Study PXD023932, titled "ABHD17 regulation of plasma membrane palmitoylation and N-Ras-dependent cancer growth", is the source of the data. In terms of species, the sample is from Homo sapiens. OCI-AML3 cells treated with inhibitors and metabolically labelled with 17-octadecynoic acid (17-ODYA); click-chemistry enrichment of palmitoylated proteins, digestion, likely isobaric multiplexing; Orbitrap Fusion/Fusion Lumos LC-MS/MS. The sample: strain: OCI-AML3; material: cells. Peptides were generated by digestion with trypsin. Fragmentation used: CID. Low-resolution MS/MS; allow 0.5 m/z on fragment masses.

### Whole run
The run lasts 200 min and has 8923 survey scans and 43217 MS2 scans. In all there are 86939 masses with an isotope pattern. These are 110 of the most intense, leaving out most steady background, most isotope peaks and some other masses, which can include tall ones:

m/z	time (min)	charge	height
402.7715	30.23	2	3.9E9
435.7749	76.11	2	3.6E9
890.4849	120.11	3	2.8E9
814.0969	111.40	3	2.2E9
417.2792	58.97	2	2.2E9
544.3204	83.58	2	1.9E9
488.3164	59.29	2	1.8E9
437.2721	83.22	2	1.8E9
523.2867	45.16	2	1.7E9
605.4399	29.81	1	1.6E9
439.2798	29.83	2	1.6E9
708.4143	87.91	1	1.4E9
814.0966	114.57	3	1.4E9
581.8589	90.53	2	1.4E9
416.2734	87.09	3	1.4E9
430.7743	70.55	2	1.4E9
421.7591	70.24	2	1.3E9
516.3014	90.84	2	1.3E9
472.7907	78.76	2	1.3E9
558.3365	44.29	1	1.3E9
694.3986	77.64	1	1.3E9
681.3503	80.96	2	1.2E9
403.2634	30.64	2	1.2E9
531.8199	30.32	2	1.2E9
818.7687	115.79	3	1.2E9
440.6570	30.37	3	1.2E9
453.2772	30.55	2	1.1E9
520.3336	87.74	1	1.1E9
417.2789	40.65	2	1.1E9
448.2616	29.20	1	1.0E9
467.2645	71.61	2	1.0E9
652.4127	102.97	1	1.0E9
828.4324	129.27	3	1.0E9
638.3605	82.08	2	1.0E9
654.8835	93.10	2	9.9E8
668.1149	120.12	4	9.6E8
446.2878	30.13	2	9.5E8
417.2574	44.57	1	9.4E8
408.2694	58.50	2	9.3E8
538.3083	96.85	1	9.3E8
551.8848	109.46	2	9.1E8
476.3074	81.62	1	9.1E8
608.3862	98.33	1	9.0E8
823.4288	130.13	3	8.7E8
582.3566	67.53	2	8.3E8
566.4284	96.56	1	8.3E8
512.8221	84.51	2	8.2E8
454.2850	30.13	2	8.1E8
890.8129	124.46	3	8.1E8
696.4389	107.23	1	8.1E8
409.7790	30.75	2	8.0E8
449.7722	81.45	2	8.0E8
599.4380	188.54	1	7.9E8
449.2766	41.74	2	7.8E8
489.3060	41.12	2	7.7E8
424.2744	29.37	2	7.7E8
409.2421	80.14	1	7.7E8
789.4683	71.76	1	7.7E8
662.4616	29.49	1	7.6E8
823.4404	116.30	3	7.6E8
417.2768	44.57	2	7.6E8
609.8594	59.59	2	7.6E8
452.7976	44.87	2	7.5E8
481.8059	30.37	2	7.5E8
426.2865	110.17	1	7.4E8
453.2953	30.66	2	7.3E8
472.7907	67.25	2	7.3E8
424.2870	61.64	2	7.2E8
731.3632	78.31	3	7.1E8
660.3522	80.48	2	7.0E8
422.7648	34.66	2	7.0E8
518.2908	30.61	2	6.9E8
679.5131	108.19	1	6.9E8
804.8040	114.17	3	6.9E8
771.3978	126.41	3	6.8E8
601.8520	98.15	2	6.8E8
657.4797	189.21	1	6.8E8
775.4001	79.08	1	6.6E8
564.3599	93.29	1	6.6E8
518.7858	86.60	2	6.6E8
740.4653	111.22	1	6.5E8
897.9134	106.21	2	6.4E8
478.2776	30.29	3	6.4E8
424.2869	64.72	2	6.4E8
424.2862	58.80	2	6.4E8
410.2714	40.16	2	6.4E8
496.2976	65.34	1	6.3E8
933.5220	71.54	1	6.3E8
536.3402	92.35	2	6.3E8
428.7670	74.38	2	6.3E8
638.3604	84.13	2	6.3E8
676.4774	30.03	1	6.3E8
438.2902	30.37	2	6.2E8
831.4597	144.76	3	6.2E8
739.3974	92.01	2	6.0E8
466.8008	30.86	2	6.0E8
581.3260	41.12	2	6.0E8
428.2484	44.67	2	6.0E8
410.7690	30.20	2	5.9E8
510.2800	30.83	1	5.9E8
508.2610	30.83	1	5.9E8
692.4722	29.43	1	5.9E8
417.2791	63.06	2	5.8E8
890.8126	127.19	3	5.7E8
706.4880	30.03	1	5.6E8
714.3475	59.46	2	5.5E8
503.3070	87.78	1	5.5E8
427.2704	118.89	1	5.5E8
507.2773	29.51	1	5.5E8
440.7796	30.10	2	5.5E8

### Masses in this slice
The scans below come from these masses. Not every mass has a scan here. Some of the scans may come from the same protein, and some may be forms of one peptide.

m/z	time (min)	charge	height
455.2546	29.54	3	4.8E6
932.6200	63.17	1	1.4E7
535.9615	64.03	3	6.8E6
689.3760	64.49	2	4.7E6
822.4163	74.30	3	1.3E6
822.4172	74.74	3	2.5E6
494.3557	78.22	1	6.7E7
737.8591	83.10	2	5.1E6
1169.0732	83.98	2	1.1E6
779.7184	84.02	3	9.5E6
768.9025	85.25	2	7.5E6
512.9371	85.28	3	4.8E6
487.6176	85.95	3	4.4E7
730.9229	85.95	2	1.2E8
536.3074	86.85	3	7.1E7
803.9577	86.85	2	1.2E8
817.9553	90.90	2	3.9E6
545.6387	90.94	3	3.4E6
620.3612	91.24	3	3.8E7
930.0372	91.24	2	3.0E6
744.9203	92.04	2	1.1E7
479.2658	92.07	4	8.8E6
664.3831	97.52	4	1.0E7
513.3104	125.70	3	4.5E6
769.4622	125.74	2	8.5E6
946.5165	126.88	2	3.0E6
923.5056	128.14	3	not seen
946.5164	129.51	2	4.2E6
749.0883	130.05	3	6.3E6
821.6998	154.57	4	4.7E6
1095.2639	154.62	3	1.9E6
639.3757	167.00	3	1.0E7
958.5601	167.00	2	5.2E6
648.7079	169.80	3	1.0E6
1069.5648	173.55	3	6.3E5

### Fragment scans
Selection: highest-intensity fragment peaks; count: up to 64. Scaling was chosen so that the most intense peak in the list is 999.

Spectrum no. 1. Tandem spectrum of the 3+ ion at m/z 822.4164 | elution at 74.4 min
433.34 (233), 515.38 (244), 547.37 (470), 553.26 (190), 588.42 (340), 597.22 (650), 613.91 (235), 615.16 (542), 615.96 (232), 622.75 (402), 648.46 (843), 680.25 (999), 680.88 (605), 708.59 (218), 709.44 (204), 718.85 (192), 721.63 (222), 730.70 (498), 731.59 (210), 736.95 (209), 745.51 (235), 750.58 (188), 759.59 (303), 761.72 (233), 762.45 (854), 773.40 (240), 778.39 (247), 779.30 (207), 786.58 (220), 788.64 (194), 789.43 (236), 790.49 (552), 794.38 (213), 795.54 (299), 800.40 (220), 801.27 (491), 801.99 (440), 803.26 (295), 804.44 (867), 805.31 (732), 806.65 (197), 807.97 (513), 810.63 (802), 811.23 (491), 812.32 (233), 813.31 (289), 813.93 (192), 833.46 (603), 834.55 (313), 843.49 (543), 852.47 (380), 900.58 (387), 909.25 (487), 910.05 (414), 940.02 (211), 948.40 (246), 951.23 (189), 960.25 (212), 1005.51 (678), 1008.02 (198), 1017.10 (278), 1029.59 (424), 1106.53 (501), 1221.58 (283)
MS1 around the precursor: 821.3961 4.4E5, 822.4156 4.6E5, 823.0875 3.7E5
Match: K[TMT6plex]TEPSAWSQDTGDANTNGK[TMT6plex], about even or [TMT6plex]-KTEPSAWSQDTGDANTNGK[TMT6plex], about even
Protein: Protein LYRIC (MTDH, Q86UE4)
Fragment annotation (best match): 433.34 (y2) | 547.37 (y3) | 648.46 (y4) | 762.45 (y5) | 833.46 (y6) | 948.40 (y7) | 1005.51 (y8) | 1106.53 (y9) | 1221.58 (y10) | 718.85 (y12++) | 588.42 (b3) | 843.49 (b6) | 1029.59 (b7) | 515.38 (b7++) | 622.75 (b9++) | 680.25 (b10++) | 730.70 (b11++) | 759.59 (b12++) | 852.47 (b14++) | 909.25 (b15++) | 960.25 (b16++) | 1017.10 (b17++) | 613.91 (b9-H2O++) | 750.58 (b12-H2O++) | 1008.02 (b17-H2O++) | 834.55 (y6 isotope)

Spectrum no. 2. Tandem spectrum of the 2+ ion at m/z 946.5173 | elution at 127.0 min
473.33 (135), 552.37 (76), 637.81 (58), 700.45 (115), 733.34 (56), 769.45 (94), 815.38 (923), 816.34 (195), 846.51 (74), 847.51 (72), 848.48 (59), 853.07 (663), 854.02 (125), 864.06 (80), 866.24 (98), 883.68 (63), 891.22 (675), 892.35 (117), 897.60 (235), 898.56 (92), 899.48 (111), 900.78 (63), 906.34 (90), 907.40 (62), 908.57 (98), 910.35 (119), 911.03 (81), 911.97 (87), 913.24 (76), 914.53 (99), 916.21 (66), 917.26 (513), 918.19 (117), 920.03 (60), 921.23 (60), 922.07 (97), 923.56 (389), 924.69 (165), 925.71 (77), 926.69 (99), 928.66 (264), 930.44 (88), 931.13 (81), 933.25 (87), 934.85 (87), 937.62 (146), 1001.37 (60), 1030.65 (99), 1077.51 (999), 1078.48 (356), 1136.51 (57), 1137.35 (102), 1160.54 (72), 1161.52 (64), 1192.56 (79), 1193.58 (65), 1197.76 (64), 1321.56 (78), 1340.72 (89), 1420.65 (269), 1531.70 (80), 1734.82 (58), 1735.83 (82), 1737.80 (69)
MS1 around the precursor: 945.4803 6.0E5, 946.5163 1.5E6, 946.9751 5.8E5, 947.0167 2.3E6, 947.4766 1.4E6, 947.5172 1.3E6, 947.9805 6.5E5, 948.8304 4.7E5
Match: [TMT6plex]-LT[Formyl]VEDPVTVEYITR, about even
Protein: Proteasome subunit alpha type-7 (PSMA7, O14818) (or a close relative), if the peptide is right
Fragment annotation: 552.37 (y4) | 1077.51 (y9) | 1192.56 (y10) | 1321.56 (y11) | 1420.65 (y12) | 700.45 (b4) | 815.38 (b5) | 1340.72 (b10) | 1531.70 (y13-H2O) | 937.62 (prec-H2O++) | 816.34 (b5 isotope) | 1078.48 (y9 isotope)

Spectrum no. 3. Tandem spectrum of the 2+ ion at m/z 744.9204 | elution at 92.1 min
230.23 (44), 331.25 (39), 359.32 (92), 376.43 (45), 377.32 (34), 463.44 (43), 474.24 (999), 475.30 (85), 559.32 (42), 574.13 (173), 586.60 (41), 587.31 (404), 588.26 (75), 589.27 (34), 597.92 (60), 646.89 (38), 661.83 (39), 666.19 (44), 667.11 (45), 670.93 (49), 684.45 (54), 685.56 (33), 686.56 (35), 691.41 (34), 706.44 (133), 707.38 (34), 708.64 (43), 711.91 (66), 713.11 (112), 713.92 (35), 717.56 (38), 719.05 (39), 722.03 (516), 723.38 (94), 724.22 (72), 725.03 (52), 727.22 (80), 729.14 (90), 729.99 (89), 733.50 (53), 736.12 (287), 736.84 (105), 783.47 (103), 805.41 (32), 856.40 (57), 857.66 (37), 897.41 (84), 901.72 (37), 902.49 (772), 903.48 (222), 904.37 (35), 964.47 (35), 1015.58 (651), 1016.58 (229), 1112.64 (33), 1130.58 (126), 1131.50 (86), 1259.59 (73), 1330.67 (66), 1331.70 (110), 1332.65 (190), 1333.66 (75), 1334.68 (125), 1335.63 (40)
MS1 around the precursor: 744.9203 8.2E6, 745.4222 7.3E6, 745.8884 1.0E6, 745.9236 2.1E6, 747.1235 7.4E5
Match: [TMT6plex]-EDLPVNT[Formyl]SK[TMT6plex], more likely than not or [TMT6plex]-EDLPVNTS[Formyl]K[TMT6plex], less likely
Protein: Protein LYRIC (MTDH, Q86UE4)
Fragment annotation (best match): 463.44 (y2) | 706.44 (y4) | 805.41 (y5) | 902.49 (y6) | 1015.58 (y7) | 1130.58 (y8) | 474.24 (b2) | 587.31 (b3) | 684.45 (b4) | 783.47 (b5) | 897.41 (b6) | 1112.64 (y8-H2O) | 331.25 (a1) | 559.32 (a3) | 359.32 (b1 or y1-NH3) | 736.12 (prec-H2O++) | 736.84 (prec-NH3++) | 475.30 (b2 isotope) | 588.26 (b3 isotope) | 707.38 (y4 isotope) | 903.48 (y6 isotope) | 1016.58 (y7 isotope) | 1131.50 (y8 isotope)

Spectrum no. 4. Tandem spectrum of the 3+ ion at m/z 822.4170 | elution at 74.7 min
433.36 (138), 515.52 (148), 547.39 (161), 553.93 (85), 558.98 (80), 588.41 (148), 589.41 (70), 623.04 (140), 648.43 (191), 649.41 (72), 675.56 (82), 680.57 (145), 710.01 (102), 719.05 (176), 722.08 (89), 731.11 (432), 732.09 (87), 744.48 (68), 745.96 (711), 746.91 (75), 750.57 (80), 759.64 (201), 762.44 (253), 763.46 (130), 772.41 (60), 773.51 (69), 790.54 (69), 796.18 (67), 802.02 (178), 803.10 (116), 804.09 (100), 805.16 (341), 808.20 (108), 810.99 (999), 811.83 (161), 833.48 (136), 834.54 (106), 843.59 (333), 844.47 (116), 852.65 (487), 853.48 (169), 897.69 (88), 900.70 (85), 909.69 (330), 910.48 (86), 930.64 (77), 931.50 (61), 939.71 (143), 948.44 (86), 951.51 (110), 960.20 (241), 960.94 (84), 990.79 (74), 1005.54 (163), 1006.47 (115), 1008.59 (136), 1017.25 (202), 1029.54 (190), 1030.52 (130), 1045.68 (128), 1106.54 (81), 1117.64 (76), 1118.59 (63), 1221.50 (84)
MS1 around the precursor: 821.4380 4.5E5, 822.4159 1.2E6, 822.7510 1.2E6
Match: K[TMT6plex]TEPSAWSQDTGDANTNGK[TMT6plex], highly likely or [TMT6plex]-KTEPSAWSQDTGDANTNGK[TMT6plex], less likely
Protein: Protein LYRIC (MTDH, Q86UE4)
Fragment annotation (best match): 433.36 (y2) | 547.39 (y3) | 648.43 (y4) | 762.44 (y5) | 833.48 (y6) | 948.44 (y7) | 1005.54 (y8) | 1106.54 (y9) | 553.93 (y9++) | 675.56 (y11++) | 719.05 (y12++) | 939.71 (y16++) | 588.41 (b3) | 772.41 (b5) | 843.59 (b6) | 1029.54 (b7) | 515.52 (b7++) | 558.98 (b8++) | 623.04 (b9++) | 680.57 (b10++) | 731.11 (b11++) | 759.64 (b12++) | 852.65 (b14++) | 909.69 (b15++) | 960.20 (b16++) | 1017.25 (b17++) | 722.08 (b11-H2O++) | 750.57 (b12-H2O++) | 1045.68 (b18++ or y18-H2O++) | 589.41 (b3 isotope) | 649.41 (y4 isotope) | 763.46 (y5 isotope) | 844.47 (b6 isotope) | 1006.47 (y8 isotope) | 1030.52 (b7 isotope)

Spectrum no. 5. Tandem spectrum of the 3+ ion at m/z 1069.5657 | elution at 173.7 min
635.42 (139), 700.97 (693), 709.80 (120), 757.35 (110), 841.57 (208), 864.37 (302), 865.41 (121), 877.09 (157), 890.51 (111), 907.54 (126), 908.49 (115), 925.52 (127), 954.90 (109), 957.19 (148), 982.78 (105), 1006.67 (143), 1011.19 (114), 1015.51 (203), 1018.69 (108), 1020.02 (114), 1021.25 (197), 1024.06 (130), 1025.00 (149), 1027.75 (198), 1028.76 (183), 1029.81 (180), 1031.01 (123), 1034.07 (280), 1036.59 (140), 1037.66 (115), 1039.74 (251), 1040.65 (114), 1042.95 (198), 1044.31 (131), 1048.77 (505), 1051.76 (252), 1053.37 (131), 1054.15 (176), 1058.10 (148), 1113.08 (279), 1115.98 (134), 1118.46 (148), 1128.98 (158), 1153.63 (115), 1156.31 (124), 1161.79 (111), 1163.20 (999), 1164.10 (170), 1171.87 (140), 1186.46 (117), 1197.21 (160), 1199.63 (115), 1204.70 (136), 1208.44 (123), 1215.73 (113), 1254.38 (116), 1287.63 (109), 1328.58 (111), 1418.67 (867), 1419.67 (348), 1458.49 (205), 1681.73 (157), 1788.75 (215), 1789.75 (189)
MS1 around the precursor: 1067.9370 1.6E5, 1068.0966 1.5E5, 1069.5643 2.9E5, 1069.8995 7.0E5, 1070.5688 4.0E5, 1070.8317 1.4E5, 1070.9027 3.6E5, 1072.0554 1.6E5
Match: [TMT6plex]-VLTDSGSLDSTIPGIENTITVTTEQLTTA, about even
Protein: Protein LYRIC (MTDH, Q86UE4), if the peptide is right
Fragment annotation: 864.37 (y8) | 1788.75 (y17) | 1204.70 (b10) | 1418.67 (b12) | 1015.51 (b18++) | 1458.49 (b26++) | 1186.46 (b10-H2O) | 1287.63 (b11-H2O) | 1006.67 (b18-H2O++) | 1163.20 (b21-H2O++) | 865.41 (y8 isotope) | 1419.67 (b12 isotope) | 1789.75 (y17 isotope)

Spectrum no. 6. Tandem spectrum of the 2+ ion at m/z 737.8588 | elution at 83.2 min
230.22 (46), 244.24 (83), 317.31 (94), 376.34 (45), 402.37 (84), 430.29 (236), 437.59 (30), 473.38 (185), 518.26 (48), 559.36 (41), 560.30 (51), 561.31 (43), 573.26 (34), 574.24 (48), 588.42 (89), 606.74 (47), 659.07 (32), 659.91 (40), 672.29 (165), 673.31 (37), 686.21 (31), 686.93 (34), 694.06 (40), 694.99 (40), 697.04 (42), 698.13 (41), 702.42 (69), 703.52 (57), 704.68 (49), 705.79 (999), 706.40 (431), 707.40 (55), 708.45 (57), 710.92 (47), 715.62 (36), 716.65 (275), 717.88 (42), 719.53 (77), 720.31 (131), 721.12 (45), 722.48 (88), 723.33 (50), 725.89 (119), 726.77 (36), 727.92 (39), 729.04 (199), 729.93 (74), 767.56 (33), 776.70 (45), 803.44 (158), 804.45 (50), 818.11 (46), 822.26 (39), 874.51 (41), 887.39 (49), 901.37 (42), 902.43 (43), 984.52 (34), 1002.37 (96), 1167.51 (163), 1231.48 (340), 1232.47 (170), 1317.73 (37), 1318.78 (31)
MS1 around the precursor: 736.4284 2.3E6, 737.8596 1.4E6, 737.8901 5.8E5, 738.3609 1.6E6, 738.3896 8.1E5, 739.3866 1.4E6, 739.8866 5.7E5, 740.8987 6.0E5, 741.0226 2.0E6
Match: no reliable match

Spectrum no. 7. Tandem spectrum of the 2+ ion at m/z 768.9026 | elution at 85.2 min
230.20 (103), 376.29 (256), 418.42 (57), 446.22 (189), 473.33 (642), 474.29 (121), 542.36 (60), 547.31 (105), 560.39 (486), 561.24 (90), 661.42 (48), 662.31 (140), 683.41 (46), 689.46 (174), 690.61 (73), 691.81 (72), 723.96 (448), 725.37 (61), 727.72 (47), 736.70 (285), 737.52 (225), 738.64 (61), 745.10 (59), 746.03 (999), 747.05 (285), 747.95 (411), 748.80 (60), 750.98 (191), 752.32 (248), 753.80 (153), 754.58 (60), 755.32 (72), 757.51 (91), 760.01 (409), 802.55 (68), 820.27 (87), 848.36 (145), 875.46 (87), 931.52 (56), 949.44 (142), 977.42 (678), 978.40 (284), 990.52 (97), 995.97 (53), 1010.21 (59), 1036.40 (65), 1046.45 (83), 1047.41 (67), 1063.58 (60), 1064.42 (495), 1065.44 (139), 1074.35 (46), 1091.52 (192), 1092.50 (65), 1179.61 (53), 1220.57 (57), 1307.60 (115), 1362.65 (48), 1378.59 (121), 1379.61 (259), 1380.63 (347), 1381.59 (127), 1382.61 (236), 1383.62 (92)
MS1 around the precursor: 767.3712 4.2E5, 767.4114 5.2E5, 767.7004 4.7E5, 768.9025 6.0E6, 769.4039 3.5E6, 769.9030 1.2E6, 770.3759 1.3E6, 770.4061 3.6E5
Match: [TMT6plex]-SETS[Formyl]WESPK[TMT6plex], highly likely
Protein: Protein LYRIC (MTDH, Q86UE4)
Fragment annotation: 376.29 (y1) | 473.33 (y2) | 560.39 (y3) | 689.46 (y4) | 875.46 (y5) | 990.52 (y6) | 1091.52 (y7) | 1220.57 (y8) | 446.22 (b2) | 547.31 (b3) | 662.31 (b4) | 848.36 (b5) | 977.42 (b6) | 1064.42 (b7) | 542.36 (y3-H2O) | 1046.45 (b7-H2O) | 949.44 (a6) | 1036.40 (a7) | 760.01 (prec-H2O++) | 474.29 (y2 isotope) | 561.24 (y3 isotope) | 690.61 (y4 isotope) | 978.40 (b6 isotope) | 1047.41 (b7-H2O isotope) | 1065.44 (b7 isotope) | 1092.50 (y7 isotope)

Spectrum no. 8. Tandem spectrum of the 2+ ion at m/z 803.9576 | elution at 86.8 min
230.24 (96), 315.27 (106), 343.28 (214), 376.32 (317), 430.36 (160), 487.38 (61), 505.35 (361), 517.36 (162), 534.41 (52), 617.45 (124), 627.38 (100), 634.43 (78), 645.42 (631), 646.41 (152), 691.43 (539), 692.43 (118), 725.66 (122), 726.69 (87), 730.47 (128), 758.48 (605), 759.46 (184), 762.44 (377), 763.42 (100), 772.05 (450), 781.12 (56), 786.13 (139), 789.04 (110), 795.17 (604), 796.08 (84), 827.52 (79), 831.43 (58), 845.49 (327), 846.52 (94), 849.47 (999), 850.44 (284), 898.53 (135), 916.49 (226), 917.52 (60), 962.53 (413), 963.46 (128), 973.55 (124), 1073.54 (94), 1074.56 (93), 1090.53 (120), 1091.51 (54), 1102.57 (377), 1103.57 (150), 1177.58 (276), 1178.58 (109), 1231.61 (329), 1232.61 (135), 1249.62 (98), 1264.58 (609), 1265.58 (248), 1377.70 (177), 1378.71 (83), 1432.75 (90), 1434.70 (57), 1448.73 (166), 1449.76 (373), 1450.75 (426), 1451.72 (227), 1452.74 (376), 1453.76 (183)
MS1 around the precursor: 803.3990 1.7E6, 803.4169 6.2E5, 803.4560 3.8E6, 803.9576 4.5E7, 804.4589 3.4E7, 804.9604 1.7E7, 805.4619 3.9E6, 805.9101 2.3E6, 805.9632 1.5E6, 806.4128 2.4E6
Match: [TMT6plex]-LSSQISAGEEK[TMT6plex], almost certain
Protein: Protein LYRIC (MTDH, Q86UE4)
Fragment annotation: 376.32 (y1) | 505.35 (y2) | 634.43 (y3) | 691.43 (y4) | 762.44 (y5) | 849.47 (y6) | 962.53 (y7) | 1090.53 (y8) | 1177.58 (y9) | 1264.58 (y10) | 343.28 (b1) | 430.36 (b2) | 517.36 (b3) | 645.42 (b4) | 758.48 (b5) | 845.49 (b6) | 916.49 (b7) | 973.55 (b8) | 1102.57 (b9) | 1231.61 (b10) | 487.38 (y2-H2O) | 831.43 (y6-H2O) | 1073.54 (y8-NH3) | 627.38 (b4-H2O) | 827.52 (b6-H2O) | 898.53 (b7-H2O) | 315.27 (a1) | 617.45 (a4) | 730.47 (a5) | 795.17 (prec-H2O++) | 646.41 (b4 isotope) | 692.43 (y4 isotope) | 759.46 (b5 isotope) | 763.42 (y5 isotope) | 846.52 (b6 isotope) | 850.44 (y6 isotope) | 917.52 (b7 isotope) | 963.46 (y7 isotope) | 1091.51 (y8 isotope) | 1103.57 (b9 isotope) | 1178.58 (y9 isotope) | 1232.61 (b10 isotope) | 1265.58 (y10 isotope)

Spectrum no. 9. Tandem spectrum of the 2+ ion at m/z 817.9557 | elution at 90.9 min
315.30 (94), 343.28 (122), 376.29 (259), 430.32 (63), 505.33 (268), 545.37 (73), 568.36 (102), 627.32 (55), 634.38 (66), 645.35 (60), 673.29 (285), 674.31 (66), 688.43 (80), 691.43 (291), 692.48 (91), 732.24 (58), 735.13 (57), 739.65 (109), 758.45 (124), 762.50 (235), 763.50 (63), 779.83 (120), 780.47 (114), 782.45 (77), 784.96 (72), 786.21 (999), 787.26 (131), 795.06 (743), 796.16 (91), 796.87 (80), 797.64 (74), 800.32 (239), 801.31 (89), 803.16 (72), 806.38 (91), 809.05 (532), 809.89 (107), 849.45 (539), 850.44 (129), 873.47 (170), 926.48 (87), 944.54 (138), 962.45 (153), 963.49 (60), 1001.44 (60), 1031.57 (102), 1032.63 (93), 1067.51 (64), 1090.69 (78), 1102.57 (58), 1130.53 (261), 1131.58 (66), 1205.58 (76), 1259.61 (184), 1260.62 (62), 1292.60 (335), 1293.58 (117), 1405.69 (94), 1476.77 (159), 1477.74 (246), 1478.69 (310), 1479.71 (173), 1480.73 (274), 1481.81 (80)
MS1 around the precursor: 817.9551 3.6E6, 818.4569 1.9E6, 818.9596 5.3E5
Compared with scan 8, this peptide measures about 28.00 Da heavier. The peaks in common include scan 8's y1, y2, y3, y4, y5, y6, y7 and y8. Shifted by that mass: that scan's b3 to 545.37, b4 to 673.29, b6 to 873.47, b7 to 944.54, b8 to 1001.44.
Match: [TMT6plex]-LSS[Formyl]QISAGEEK[TMT6plex], highly likely
Protein: Protein LYRIC (MTDH, Q86UE4)
Fragment annotation: 376.29 (y1) | 505.33 (y2) | 634.38 (y3) | 691.43 (y4) | 762.50 (y5) | 849.45 (y6) | 962.45 (y7) | 1090.69 (y8) | 1205.58 (y9) | 1292.60 (y10) | 343.28 (b1) | 430.32 (b2) | 545.37 (b3) | 673.29 (b4) | 873.47 (b6) | 944.54 (b7) | 1001.44 (b8) | 1130.53 (b9) | 1259.61 (b10) | 926.48 (b7-H2O) | 315.30 (a1) | 645.35 (a4) | 758.45 (a5) | 1102.57 (a9) | 809.05 (prec-H2O++) | 692.48 (y4 isotope) | 763.50 (y5 isotope) | 850.44 (y6 isotope) | 963.49 (y7 isotope) | 1131.58 (b9 isotope) | 1260.62 (b10 isotope) | 1293.58 (y10 isotope)

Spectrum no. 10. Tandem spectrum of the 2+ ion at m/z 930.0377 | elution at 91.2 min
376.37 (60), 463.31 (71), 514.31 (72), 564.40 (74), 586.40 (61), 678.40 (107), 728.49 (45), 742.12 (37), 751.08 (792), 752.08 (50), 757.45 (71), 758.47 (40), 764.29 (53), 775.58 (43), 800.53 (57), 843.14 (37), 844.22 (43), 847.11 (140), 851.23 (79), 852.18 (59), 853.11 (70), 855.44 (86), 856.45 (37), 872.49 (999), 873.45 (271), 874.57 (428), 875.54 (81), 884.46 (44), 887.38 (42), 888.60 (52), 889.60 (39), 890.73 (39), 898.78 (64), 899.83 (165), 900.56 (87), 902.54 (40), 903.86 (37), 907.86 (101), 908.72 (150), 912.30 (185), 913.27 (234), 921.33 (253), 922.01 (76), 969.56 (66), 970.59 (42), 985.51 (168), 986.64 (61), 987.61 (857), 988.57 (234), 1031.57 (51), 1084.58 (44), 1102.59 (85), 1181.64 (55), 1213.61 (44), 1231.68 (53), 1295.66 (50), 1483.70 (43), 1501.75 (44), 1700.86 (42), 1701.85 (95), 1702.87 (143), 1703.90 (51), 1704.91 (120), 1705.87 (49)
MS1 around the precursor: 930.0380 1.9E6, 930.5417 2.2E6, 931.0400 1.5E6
Match: [TMT6plex]-EIREDLPVNTSK[TMT6plex], almost certain
Protein: Protein LYRIC (MTDH, Q86UE4)
Fragment annotation: 376.37 (y1) | 463.31 (y2) | 564.40 (y3) | 678.40 (y4) | 874.57 (y6) | 987.61 (y7) | 1102.59 (y8) | 1231.68 (y9) | 751.08 (y11++) | 757.45 (b4) | 872.49 (b5) | 985.51 (b6) | 1181.64 (b8) | 1295.66 (b9) | 969.56 (y7-H2O) | 1084.58 (y8-H2O) | 1213.61 (y9-H2O) | 855.44 (b5-NH3) | 921.33 (prec-H2O++) | 758.47 (b4 isotope) | 873.45 (b5 isotope) | 875.54 (y6 isotope) | 986.64 (b6 isotope) | 988.57 (y7 isotope)

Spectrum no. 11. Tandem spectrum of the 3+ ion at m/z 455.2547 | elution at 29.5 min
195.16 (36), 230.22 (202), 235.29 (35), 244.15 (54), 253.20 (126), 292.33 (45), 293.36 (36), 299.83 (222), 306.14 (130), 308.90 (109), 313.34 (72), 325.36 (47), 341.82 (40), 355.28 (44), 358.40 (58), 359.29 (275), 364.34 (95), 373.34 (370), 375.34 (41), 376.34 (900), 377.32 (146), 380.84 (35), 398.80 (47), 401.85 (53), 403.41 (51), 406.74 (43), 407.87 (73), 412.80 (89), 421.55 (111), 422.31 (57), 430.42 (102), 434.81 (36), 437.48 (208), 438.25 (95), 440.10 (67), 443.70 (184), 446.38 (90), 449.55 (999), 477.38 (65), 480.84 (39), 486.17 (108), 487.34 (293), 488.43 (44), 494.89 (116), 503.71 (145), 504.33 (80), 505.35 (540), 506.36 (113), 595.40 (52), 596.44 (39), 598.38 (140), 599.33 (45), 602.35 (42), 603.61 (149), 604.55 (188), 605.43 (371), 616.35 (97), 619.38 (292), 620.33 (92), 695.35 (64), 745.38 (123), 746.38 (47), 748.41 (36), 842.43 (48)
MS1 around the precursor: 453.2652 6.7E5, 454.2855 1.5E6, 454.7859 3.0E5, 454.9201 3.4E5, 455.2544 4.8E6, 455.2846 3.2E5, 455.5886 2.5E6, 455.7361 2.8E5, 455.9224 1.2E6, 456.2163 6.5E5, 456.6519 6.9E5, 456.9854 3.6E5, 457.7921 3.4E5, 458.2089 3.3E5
Match: EK[TMT6plex]EENEK[TMT6plex], highly likely
Protein: Proteasome subunit alpha type-7 (PSMA7, O14818) (or a close relative)
Fragment annotation: 376.34 (y1) | 505.35 (y2) | 253.20 (y2++) | 619.38 (y3) | 748.41 (y4) | 487.34 (b2) | 616.35 (b3) | 308.90 (b3++) | 745.38 (b4) | 373.34 (b4++) | 494.89 (b6++) | 359.29 (y1-NH3) | 602.35 (y3-NH3) | 598.38 (b3-H2O) | 364.34 (b4-H2O++) | 842.43 (b5-NH3) | 430.42 (b5++ or y5-H2O++) | 449.55 (prec-H2O+++) | 377.32 (y1 isotope) | 488.43 (b2 isotope) | 506.36 (y2 isotope) | 620.33 (y3 isotope) | 746.38 (b4 isotope)

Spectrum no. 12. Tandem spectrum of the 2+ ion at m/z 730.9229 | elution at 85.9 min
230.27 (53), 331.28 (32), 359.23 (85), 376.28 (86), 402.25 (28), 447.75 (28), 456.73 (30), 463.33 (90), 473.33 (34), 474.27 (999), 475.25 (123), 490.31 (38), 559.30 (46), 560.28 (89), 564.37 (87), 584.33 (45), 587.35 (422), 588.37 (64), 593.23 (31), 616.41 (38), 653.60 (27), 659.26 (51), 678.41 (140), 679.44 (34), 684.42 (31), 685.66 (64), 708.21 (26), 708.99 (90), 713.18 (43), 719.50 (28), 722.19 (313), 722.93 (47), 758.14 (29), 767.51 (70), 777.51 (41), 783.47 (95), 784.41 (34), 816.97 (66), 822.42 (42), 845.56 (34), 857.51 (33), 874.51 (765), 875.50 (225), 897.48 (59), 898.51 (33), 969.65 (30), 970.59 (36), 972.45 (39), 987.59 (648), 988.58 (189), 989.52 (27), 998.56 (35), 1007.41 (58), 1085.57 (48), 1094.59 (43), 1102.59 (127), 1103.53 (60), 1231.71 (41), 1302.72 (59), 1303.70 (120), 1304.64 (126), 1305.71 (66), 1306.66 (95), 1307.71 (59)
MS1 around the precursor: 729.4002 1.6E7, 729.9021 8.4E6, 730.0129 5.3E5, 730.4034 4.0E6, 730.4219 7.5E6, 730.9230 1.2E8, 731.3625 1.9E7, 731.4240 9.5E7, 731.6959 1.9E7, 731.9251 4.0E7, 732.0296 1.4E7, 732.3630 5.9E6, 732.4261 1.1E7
Relative to scan 10, this peptide measures about 398.23 Da lighter. Recurring here: scan 10's y1, y2, y3, y4, y6, y7 and y8. Shifted by that mass: that scan's b4 to 359.23 (b1 here), b5 to 474.27 (b2 here), b6 to 587.35 (b3 here), b8 to 783.47 (b5 here), b9 to 897.48 (b6 here).
Match: [TMT6plex]-EDLPVNTSK[TMT6plex], almost certain
Protein: Protein LYRIC (MTDH, Q86UE4)
Fragment annotation: 376.28 (y1) | 463.33 (y2) | 564.37 (y3) | 678.41 (y4) | 777.51 (y5) | 874.51 (y6) | 987.59 (y7) | 1102.59 (y8) | 359.23 (b1) | 474.27 (b2) | 587.35 (b3) | 684.42 (b4) | 783.47 (b5) | 897.48 (b6) | 998.56 (b7) | 857.51 (y6-NH3) | 969.65 (y7-H2O) | 331.28 (a1) | 559.30 (a3) | 722.19 (prec-H2O++) | 475.25 (b2 isotope) | 588.37 (b3 isotope) | 679.44 (y4 isotope) | 784.41 (b5 isotope) | 875.50 (y6 isotope) | 898.51 (b6 isotope) | 988.58 (y7 isotope) | 1103.53 (y8 isotope)

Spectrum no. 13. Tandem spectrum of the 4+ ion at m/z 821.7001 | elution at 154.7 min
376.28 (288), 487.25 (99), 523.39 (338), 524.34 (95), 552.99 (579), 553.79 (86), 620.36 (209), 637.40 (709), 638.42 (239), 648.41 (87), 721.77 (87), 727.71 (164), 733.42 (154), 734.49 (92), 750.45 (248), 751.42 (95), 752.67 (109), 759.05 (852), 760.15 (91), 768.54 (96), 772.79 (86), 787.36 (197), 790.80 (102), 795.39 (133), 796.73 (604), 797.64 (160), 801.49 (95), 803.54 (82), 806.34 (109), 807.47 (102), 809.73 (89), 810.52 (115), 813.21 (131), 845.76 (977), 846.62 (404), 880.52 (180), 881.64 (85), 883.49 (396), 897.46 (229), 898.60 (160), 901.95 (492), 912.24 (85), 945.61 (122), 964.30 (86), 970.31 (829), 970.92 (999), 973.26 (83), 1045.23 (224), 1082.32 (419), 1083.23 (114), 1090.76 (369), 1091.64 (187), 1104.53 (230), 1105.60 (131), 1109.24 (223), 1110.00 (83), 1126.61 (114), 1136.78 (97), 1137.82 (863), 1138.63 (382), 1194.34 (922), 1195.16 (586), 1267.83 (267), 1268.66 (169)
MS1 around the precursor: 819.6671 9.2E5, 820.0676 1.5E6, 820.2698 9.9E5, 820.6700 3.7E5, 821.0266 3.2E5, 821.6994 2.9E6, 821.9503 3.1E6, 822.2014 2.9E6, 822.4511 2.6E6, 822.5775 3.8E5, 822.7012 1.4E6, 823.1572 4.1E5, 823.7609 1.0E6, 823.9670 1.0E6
Match: [TMT6plex]-TFIGPGGNMPGYLRPETAQGIFLNFK[TMT6plex], almost certain
Protein: Glycine--tRNA ligase (GARS1, P41250)
Fragment annotation: 376.28 (y1) | 523.39 (y2) | 637.40 (y3) | 750.45 (y4) | 897.46 (y5) | 1090.76 (y17++) | 727.71 (y17+++) | 648.41 (b4) | 1104.53 (b9) | 845.76 (b14++) | 1045.23 (b18++) | 1109.24 (b19++) | 1137.82 (b20++) | 1194.34 (b21++) | 1267.83 (b22++) | 733.42 (y4-NH3) | 880.52 (y5-NH3) | 759.05 (b13-H2O++) | 620.36 (y3-NH3 or a4) | 524.34 (y2 isotope) | 638.42 (y3 isotope) | 734.49 (y4-NH3 isotope) | 751.42 (y4 isotope) | 881.64 (y5-NH3 isotope) | 898.60 (y5 isotope) | 1105.60 (b9 isotope)

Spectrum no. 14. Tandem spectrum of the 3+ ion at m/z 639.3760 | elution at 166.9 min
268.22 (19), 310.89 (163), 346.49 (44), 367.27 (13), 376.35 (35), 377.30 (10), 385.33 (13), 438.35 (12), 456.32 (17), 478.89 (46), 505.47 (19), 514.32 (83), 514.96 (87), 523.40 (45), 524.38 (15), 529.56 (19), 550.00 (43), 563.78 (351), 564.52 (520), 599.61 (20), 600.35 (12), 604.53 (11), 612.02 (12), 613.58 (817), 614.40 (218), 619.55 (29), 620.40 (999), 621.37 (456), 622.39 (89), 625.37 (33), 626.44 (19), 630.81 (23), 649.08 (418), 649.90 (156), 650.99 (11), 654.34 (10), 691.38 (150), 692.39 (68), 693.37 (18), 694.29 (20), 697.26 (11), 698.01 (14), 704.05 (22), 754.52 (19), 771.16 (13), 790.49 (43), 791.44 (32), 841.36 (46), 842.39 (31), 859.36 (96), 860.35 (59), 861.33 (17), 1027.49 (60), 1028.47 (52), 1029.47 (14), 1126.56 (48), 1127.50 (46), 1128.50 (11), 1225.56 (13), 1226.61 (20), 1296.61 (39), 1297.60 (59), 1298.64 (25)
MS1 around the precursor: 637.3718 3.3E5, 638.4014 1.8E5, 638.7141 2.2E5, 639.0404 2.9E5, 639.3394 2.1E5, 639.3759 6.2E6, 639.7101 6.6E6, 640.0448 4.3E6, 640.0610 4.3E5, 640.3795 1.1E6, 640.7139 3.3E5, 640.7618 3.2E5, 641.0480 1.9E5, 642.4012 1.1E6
Match: [TMT6plex]-TFFSFPAVVAPFK[TMT6plex], almost certain
Protein: Glycine--tRNA ligase (GARS1, P41250)
Fragment annotation: 376.35 (y1) | 523.40 (y2) | 620.40 (y3) | 310.89 (y3++) | 691.38 (y4) | 790.49 (y5) | 625.37 (b3) | 859.36 (b5) | 478.89 (b6++) | 1027.49 (b7) | 514.32 (b7++) | 1126.56 (b8) | 563.78 (b8++) | 613.58 (b9++) | 1296.61 (b10) | 649.08 (b10++) | 694.29 (b4-H2O) | 841.36 (b5-H2O) | 377.30 (y1 isotope) | 524.38 (y2 isotope) | 621.37 (y3 isotope) | 692.39 (y4 isotope) | 842.39 (b5-H2O isotope) | 860.35 (b5 isotope)

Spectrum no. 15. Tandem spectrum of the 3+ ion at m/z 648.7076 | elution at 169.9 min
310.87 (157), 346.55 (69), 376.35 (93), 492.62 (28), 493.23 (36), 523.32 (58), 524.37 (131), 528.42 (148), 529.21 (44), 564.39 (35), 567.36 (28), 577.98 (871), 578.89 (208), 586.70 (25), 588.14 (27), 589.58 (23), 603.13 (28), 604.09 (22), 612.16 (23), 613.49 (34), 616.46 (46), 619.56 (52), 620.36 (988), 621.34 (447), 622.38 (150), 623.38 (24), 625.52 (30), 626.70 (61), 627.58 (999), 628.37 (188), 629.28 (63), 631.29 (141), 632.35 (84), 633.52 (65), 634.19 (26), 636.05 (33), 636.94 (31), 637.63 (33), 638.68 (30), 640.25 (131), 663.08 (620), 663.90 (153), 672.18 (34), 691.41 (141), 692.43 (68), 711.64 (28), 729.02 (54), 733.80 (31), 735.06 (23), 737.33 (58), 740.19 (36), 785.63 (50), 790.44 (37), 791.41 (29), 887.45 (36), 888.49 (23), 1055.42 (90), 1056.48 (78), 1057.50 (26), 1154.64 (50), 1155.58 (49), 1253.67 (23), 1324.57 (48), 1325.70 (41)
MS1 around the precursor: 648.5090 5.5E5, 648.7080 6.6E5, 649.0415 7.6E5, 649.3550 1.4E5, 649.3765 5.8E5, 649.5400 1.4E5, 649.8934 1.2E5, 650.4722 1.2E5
Against scan 14, the neutral mass is about 27.99 Da heavier. Shared peaks include that scan's b3, y1, y2, y3, y3++, y4 and y5. Moved by the same mass, divided by the ion's charge: scan 14's b5 to 887.45, b7 to 1055.42, b7++ to 528.42, b8 to 1154.64, b8++ to 577.98.
Match: [TMT6plex]-TFFS[Formyl]FPAVVAPFK[TMT6plex], more likely than not or [TMT6plex]-T[Formyl]FFSFPAVVAPFK[TMT6plex], less likely
Protein: Glycine--tRNA ligase (GARS1, P41250)
Fragment annotation (best match): 376.35 (y1) | 523.32 (y2) | 620.36 (y3) | 310.87 (y3++) | 691.41 (y4) | 790.44 (y5) | 733.80 (y11++) | 625.52 (b3) | 887.45 (b5) | 1055.42 (b7) | 528.42 (b7++) | 1154.64 (b8) | 577.98 (b8++) | 1253.67 (b9) | 627.58 (b9++) | 1324.57 (b10) | 663.08 (b10++) | 621.34 (y3 isotope) | 692.43 (y4 isotope) | 888.49 (b5 isotope) | 1325.70 (b10 isotope)

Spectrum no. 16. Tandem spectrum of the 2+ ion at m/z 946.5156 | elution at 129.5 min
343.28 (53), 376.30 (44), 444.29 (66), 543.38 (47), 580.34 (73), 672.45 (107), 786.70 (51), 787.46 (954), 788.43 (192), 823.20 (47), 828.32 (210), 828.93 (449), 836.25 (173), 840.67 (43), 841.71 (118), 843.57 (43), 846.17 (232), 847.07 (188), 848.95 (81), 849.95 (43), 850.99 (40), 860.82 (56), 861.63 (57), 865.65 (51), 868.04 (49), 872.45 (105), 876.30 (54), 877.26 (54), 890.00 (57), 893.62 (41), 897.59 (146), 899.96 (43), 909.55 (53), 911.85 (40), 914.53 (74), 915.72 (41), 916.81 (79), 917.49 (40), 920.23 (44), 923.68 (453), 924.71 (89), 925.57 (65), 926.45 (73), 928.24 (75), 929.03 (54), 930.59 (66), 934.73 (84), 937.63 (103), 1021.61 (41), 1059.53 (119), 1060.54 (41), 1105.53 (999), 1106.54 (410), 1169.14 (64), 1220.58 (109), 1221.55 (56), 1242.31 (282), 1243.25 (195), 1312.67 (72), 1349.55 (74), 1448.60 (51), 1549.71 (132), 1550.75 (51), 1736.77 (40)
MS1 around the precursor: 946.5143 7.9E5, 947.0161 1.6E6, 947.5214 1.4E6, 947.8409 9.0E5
Match: [TMT6plex]-LTVEDPVTVEYIT[Formyl]R, highly likely
Protein: Proteasome subunit alpha type-7 (PSMA7, O14818) (or a close relative)
Fragment annotation: 580.34 (y4) | 909.55 (y7) | 1105.53 (y9) | 1220.58 (y10) | 1349.55 (y11) | 1448.60 (y12) | 1549.71 (y13) | 343.28 (b1) | 444.29 (b2) | 543.38 (b3) | 672.45 (b4) | 787.46 (b5) | 1312.67 (b10) | 937.63 (prec-H2O++) | 788.43 (b5 isotope) | 1106.54 (y9 isotope) | 1221.55 (y10 isotope) | 1550.75 (y13 isotope)

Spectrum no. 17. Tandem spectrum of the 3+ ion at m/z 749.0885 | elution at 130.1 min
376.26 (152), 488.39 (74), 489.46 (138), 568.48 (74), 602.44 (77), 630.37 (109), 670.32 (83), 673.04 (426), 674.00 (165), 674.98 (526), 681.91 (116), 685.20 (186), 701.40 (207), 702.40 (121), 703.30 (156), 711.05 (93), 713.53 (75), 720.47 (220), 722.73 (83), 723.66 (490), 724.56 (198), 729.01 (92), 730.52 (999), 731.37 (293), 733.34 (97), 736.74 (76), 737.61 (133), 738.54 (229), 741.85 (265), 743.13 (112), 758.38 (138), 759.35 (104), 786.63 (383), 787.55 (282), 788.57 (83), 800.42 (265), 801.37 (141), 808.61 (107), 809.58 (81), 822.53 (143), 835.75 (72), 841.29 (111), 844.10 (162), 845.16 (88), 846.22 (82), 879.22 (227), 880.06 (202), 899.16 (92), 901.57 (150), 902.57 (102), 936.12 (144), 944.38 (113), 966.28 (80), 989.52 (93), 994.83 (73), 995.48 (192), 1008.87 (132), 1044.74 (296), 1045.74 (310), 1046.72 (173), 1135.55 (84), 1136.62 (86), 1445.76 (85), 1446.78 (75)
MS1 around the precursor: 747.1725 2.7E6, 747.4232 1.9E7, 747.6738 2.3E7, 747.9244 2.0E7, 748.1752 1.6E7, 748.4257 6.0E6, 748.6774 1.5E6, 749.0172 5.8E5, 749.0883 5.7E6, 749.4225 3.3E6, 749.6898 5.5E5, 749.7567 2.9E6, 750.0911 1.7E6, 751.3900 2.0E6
Match: [TMT6plex]-EEAAAVPAAAPDDLALLK[TMT6plex] with a sodium ion in place of a proton (+21.982 Da); the site is not settled, highly likely
Protein: Protein LYRIC (MTDH, Q86UE4)
Fragment annotation: 376.26 (y1) | 489.46 (y2) | 602.44 (y3) | 786.63 (y5) | 901.57 (y6) | 1135.55 (y8) | 568.48 (y8++) | 674.98 (y11++) | 1445.76 (y12) | 723.66 (y12++) | 808.61 (y14++) | 844.10 (y15++) | 488.39 (b2) | 701.40 (b5) | 800.42 (b6) | 673.04 (b12++) | 730.52 (b13++) | 822.53 (b15++) | 630.37 (b4 or y10-H2O++) | 743.13 (prec-H2O+++) | 702.40 (b5 isotope) | 801.37 (b6 isotope) | 902.57 (y6 isotope) | 1446.78 (y12 isotope)

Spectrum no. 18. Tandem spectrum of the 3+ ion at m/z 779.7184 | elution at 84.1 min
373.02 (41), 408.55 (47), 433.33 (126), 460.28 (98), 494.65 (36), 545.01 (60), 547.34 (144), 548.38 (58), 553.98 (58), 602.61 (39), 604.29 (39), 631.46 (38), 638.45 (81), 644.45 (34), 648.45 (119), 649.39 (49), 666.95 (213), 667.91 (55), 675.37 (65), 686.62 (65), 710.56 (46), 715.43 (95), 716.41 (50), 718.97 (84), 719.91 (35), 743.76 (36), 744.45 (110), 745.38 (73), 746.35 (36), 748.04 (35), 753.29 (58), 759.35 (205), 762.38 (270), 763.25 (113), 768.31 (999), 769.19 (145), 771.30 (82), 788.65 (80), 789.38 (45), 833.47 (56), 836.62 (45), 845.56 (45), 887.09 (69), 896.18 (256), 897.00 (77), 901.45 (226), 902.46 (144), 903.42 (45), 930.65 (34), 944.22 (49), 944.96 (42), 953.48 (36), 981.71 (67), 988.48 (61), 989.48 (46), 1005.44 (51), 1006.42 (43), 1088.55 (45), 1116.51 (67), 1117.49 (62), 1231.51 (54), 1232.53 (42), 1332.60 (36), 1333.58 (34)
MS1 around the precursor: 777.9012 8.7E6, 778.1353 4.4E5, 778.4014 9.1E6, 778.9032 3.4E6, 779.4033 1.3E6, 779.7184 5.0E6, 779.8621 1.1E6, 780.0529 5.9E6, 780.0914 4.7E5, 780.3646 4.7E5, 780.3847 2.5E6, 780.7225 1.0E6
Against scan 4, this peptide measures about 128.10 Da lighter. Recurring here: that scan's y3, y4, y5, y6, y8, y9++, y11++ and y12++. Moved by the same mass, divided by the ion's charge: scan 4's b3 to 460.28 (b2 here), b5 to 644.45 (b4 here), b6 to 715.43 (b5 here), b7 to 901.45 (b6 here), b11++ to 666.95 (b10++ here).
Match: [TMT6plex]-TEPSAWSQDTGDANTNGK[TMT6plex], almost certain
Protein: Protein LYRIC (MTDH, Q86UE4)
Fragment annotation: 433.33 (y2) | 547.34 (y3) | 648.45 (y4) | 762.38 (y5) | 833.47 (y6) | 1005.44 (y8) | 553.98 (y9++) | 675.37 (y11++) | 718.97 (y12++) | 460.28 (b2) | 644.45 (b4) | 715.43 (b5) | 901.45 (b6) | 1116.51 (b8) | 1231.51 (b9) | 1332.60 (b10) | 666.95 (b10++) | 845.56 (b14++) | 896.18 (b15++) | 744.45 (y5-H2O) | 548.38 (y3 isotope) | 649.39 (y4 isotope) | 716.41 (b5 isotope) | 763.25 (y5 isotope) | 902.46 (b6 isotope) | 1232.53 (b9 isotope) | 1333.58 (b10 isotope)

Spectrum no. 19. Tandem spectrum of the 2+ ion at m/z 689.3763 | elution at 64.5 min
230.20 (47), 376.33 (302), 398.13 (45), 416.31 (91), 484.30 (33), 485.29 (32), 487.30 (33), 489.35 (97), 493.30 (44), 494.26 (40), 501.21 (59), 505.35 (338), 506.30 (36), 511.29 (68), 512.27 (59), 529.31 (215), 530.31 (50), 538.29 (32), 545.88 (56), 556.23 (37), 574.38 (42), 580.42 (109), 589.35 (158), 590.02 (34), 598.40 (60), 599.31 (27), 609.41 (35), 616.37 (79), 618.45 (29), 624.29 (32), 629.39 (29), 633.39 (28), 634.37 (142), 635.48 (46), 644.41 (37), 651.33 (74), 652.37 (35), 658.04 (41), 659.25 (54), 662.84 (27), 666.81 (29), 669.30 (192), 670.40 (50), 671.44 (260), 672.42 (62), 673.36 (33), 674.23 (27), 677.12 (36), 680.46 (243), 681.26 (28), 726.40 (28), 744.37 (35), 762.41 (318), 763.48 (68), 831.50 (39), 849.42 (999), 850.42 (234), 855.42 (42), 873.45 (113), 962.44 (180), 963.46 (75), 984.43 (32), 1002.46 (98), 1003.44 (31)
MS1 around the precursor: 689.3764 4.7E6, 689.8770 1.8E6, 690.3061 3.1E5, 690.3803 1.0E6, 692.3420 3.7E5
Relative to scan 8, the neutral mass is about 229.16 Da lighter. Shared peaks include that scan's y1, y2, y3, y5, y6 and y7. Moved by the same mass: that scan's b4 to 416.31, b5 to 529.31, b8 to 744.37, b9 to 873.45, b10 to 1002.46.
Match: LSSQISAGEEK[TMT6plex], almost certain
Protein: Protein LYRIC (MTDH, Q86UE4)
Fragment annotation: 376.33 (y1) | 505.35 (y2) | 634.37 (y3) | 762.41 (y5) | 849.42 (y6) | 962.44 (y7) | 589.35 (y9++) | 416.31 (b4) | 529.31 (b5) | 744.37 (b8) | 873.45 (b9) | 1002.46 (b10) | 487.30 (y2-H2O) | 831.50 (y6-H2O) | 580.42 (y9-H2O++) | 398.13 (b4-H2O) | 511.29 (b5-H2O) | 598.40 (b6-H2O) | 669.30 (b7-H2O) | 726.40 (b8-H2O) | 855.42 (b9-H2O) | 984.43 (b10-H2O) | 680.46 (prec-H2O++) | 506.30 (y2 isotope) | 530.31 (b5 isotope) | 635.48 (y3 isotope) | 763.48 (y5 isotope) | 850.42 (y6 isotope) | 963.46 (y7 isotope) | 1003.44 (b10 isotope)

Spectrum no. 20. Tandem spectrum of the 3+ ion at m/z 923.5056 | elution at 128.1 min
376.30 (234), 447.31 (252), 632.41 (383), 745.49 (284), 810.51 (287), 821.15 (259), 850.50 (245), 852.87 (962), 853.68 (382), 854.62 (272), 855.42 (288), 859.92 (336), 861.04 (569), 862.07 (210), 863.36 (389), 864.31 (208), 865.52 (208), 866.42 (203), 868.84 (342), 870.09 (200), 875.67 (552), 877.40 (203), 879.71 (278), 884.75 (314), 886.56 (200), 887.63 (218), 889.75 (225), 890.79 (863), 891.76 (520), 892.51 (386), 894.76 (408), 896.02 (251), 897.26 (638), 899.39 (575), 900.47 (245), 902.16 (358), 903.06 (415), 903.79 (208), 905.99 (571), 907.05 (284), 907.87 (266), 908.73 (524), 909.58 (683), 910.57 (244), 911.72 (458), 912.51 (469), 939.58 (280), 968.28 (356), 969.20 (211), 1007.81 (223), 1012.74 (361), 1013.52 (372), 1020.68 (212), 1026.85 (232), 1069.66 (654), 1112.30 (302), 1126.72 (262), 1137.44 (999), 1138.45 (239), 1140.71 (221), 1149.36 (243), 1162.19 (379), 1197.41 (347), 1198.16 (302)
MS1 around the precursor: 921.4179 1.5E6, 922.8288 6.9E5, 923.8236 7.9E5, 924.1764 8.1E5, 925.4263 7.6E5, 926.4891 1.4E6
Match: unknown

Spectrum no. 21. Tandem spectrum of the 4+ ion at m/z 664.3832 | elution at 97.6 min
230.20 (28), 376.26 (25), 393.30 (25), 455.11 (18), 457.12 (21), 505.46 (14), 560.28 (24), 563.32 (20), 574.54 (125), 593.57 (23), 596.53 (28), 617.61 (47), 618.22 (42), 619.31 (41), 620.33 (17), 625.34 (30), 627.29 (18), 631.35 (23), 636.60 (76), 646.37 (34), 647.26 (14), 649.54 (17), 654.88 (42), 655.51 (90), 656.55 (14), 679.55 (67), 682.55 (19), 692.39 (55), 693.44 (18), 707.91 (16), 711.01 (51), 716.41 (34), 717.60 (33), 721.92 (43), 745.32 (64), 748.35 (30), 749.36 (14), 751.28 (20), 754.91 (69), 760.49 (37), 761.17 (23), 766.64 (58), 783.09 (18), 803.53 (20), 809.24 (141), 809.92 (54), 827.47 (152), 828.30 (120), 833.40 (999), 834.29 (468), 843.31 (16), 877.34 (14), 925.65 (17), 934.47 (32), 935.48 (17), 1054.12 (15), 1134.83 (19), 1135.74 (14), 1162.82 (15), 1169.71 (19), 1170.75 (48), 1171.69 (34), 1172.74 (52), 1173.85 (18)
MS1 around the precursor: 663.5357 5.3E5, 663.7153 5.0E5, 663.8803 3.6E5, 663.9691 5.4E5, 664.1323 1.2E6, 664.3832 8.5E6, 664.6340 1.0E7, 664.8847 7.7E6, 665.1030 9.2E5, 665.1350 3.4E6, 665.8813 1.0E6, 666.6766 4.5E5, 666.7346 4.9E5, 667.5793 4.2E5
Match: [TMT6plex]-YVAEIEK[TMT6plex]EK[TMT6plex]EENEK[TMT6plex], almost certain
Protein: Proteasome subunit alpha type-7 (PSMA7, O14818)
Fragment annotation: 376.26 (y1) | 748.35 (y4) | 574.54 (y8+++) | 655.51 (y10+++) | 393.30 (b1) | 692.39 (b4) | 934.47 (b6) | 646.37 (b7++) | 711.01 (b8++) | 693.44 (b4 isotope) | 749.36 (y4 isotope) | 935.48 (b6 isotope)

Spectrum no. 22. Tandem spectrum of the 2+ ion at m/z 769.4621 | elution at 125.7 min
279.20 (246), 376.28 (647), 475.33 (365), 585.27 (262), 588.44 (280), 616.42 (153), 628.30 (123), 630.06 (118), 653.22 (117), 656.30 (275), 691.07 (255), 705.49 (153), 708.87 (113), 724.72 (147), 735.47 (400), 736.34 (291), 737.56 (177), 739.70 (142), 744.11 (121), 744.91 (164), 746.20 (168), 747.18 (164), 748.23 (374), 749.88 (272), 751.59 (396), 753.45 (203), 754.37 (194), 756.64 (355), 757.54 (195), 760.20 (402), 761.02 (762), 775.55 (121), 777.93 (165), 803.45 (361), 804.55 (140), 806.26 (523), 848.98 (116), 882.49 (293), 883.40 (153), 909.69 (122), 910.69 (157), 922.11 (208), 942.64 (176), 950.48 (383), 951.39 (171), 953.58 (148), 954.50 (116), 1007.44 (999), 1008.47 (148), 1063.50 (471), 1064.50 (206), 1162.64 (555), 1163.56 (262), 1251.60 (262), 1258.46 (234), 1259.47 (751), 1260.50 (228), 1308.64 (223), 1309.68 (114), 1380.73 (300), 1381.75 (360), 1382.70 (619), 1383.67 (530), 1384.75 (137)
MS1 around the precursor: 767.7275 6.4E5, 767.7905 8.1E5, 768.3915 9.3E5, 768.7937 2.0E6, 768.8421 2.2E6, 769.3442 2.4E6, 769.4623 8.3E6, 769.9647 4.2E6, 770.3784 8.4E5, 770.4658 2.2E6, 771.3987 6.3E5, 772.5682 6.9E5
Match: [TMT6plex]-GPSNAFFLVK[TMT6plex], almost certain
Protein: Transcriptional enhancer factor TEF-3 (TEAD4, Q15561)
Fragment annotation: 376.28 (y1) | 475.33 (y2) | 588.44 (y3) | 735.47 (y4) | 882.49 (y5) | 953.58 (y6) | 1251.60 (y9) | 585.27 (b4) | 656.30 (b5) | 803.45 (b6) | 950.48 (b7) | 1063.50 (b8) | 1162.64 (b9) | 628.30 (a5) | 760.20 (prec-H2O++) | 804.55 (b6 isotope) | 883.40 (y5 isotope) | 951.39 (b7 isotope) | 954.50 (y6 isotope) | 1064.50 (b8 isotope) | 1163.56 (b9 isotope)

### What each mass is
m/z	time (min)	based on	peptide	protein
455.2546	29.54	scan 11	EK[TMT6plex]EENEK[TMT6plex]	PSMA7 (or a close relative)
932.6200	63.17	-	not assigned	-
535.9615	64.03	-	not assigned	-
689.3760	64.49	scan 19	LSSQISAGEEK[TMT6plex]	MTDH
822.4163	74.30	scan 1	K[TMT6plex]TEPSAWSQDTGDANTNGK[TMT6plex] (site uncertain)	MTDH
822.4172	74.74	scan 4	K[TMT6plex]TEPSAWSQDTGDANTNGK[TMT6plex] (site uncertain)	MTDH
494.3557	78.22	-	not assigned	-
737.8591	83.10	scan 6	not assigned	-
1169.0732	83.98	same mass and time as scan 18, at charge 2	[TMT6plex]-TEPSAWSQDTGDANTNGK[TMT6plex]	MTDH
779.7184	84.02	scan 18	[TMT6plex]-TEPSAWSQDTGDANTNGK[TMT6plex]	MTDH
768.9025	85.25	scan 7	[TMT6plex]-SETS[Formyl]WESPK[TMT6plex]	MTDH
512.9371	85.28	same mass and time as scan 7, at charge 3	[TMT6plex]-SETS[Formyl]WESPK[TMT6plex]	MTDH
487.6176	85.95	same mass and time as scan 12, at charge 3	[TMT6plex]-EDLPVNTSK[TMT6plex]	MTDH
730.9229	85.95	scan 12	[TMT6plex]-EDLPVNTSK[TMT6plex]	MTDH
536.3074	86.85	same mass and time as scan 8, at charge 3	[TMT6plex]-LSSQISAGEEK[TMT6plex]	MTDH
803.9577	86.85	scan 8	[TMT6plex]-LSSQISAGEEK[TMT6plex]	MTDH
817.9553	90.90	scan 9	[TMT6plex]-LSS[Formyl]QISAGEEK[TMT6plex]	MTDH
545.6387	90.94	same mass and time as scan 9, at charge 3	[TMT6plex]-LSS[Formyl]QISAGEEK[TMT6plex]	MTDH
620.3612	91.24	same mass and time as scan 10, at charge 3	[TMT6plex]-EIREDLPVNTSK[TMT6plex]	MTDH
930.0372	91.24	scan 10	[TMT6plex]-EIREDLPVNTSK[TMT6plex]	MTDH
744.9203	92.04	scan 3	[TMT6plex]-EDLPVNT[Formyl]SK[TMT6plex] (site uncertain)	MTDH
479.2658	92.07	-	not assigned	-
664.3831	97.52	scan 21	[TMT6plex]-YVAEIEK[TMT6plex]EK[TMT6plex]EENEK[TMT6plex]	PSMA7
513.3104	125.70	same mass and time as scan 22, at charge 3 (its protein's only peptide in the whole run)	[TMT6plex]-GPSNAFFLVK[TMT6plex]	TEAD4 (rests on one peptide)
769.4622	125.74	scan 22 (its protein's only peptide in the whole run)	[TMT6plex]-GPSNAFFLVK[TMT6plex]	TEAD4 (rests on one peptide)
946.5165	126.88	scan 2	[TMT6plex]-LT[Formyl]VEDPVTVEYITR (only a guess)	PSMA7 (or a close relative), if the peptide is right
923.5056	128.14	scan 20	not assigned	-
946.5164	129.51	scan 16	[TMT6plex]-LTVEDPVTVEYIT[Formyl]R	PSMA7 (or a close relative)
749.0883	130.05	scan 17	[TMT6plex]-EEAAAVPAAAPDDLALLK[TMT6plex] + a sodium ion in place of a proton (+21.982 Da) (site open)	MTDH
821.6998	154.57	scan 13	[TMT6plex]-TFIGPGGNMPGYLRPETAQGIFLNFK[TMT6plex]	GARS1
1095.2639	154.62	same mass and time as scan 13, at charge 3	[TMT6plex]-TFIGPGGNMPGYLRPETAQGIFLNFK[TMT6plex]	GARS1
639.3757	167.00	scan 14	[TMT6plex]-TFFSFPAVVAPFK[TMT6plex]	GARS1
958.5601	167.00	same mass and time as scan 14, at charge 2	[TMT6plex]-TFFSFPAVVAPFK[TMT6plex]	GARS1
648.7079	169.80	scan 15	[TMT6plex]-TFFS[Formyl]FPAVVAPFK[TMT6plex] (site uncertain)	GARS1
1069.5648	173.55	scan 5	[TMT6plex]-VLTDSGSLDSTIPGIENTITVTTEQLTTA (uncertain)	MTDH, if the peptide is right

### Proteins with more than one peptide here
- Scans 1, 3, 4, 7, 8, 9, 10, 12, 17, 18 and 19: 7 peptides of Protein LYRIC (MTDH, Q86UE4). These scans cover residues 90-107, 293-303, 316-334, 468-479 and 562-570 of its 582 residues. Scan 5 may belong here too.
- Scans 11, 16 and 21: 3 peptides of Proteasome subunit alpha type-7 (PSMA7, O14818). These scans cover residues 96-109 and 228-241 of its 248 residues. 2 of the peptides could also come from a close relative. Scan 2 may belong here too.
- Scans 13, 14 and 15: 2 peptides of Glycine--tRNA ligase (GARS1, P41250). These scans cover residues 284-309 and 603-615 of its 739 residues.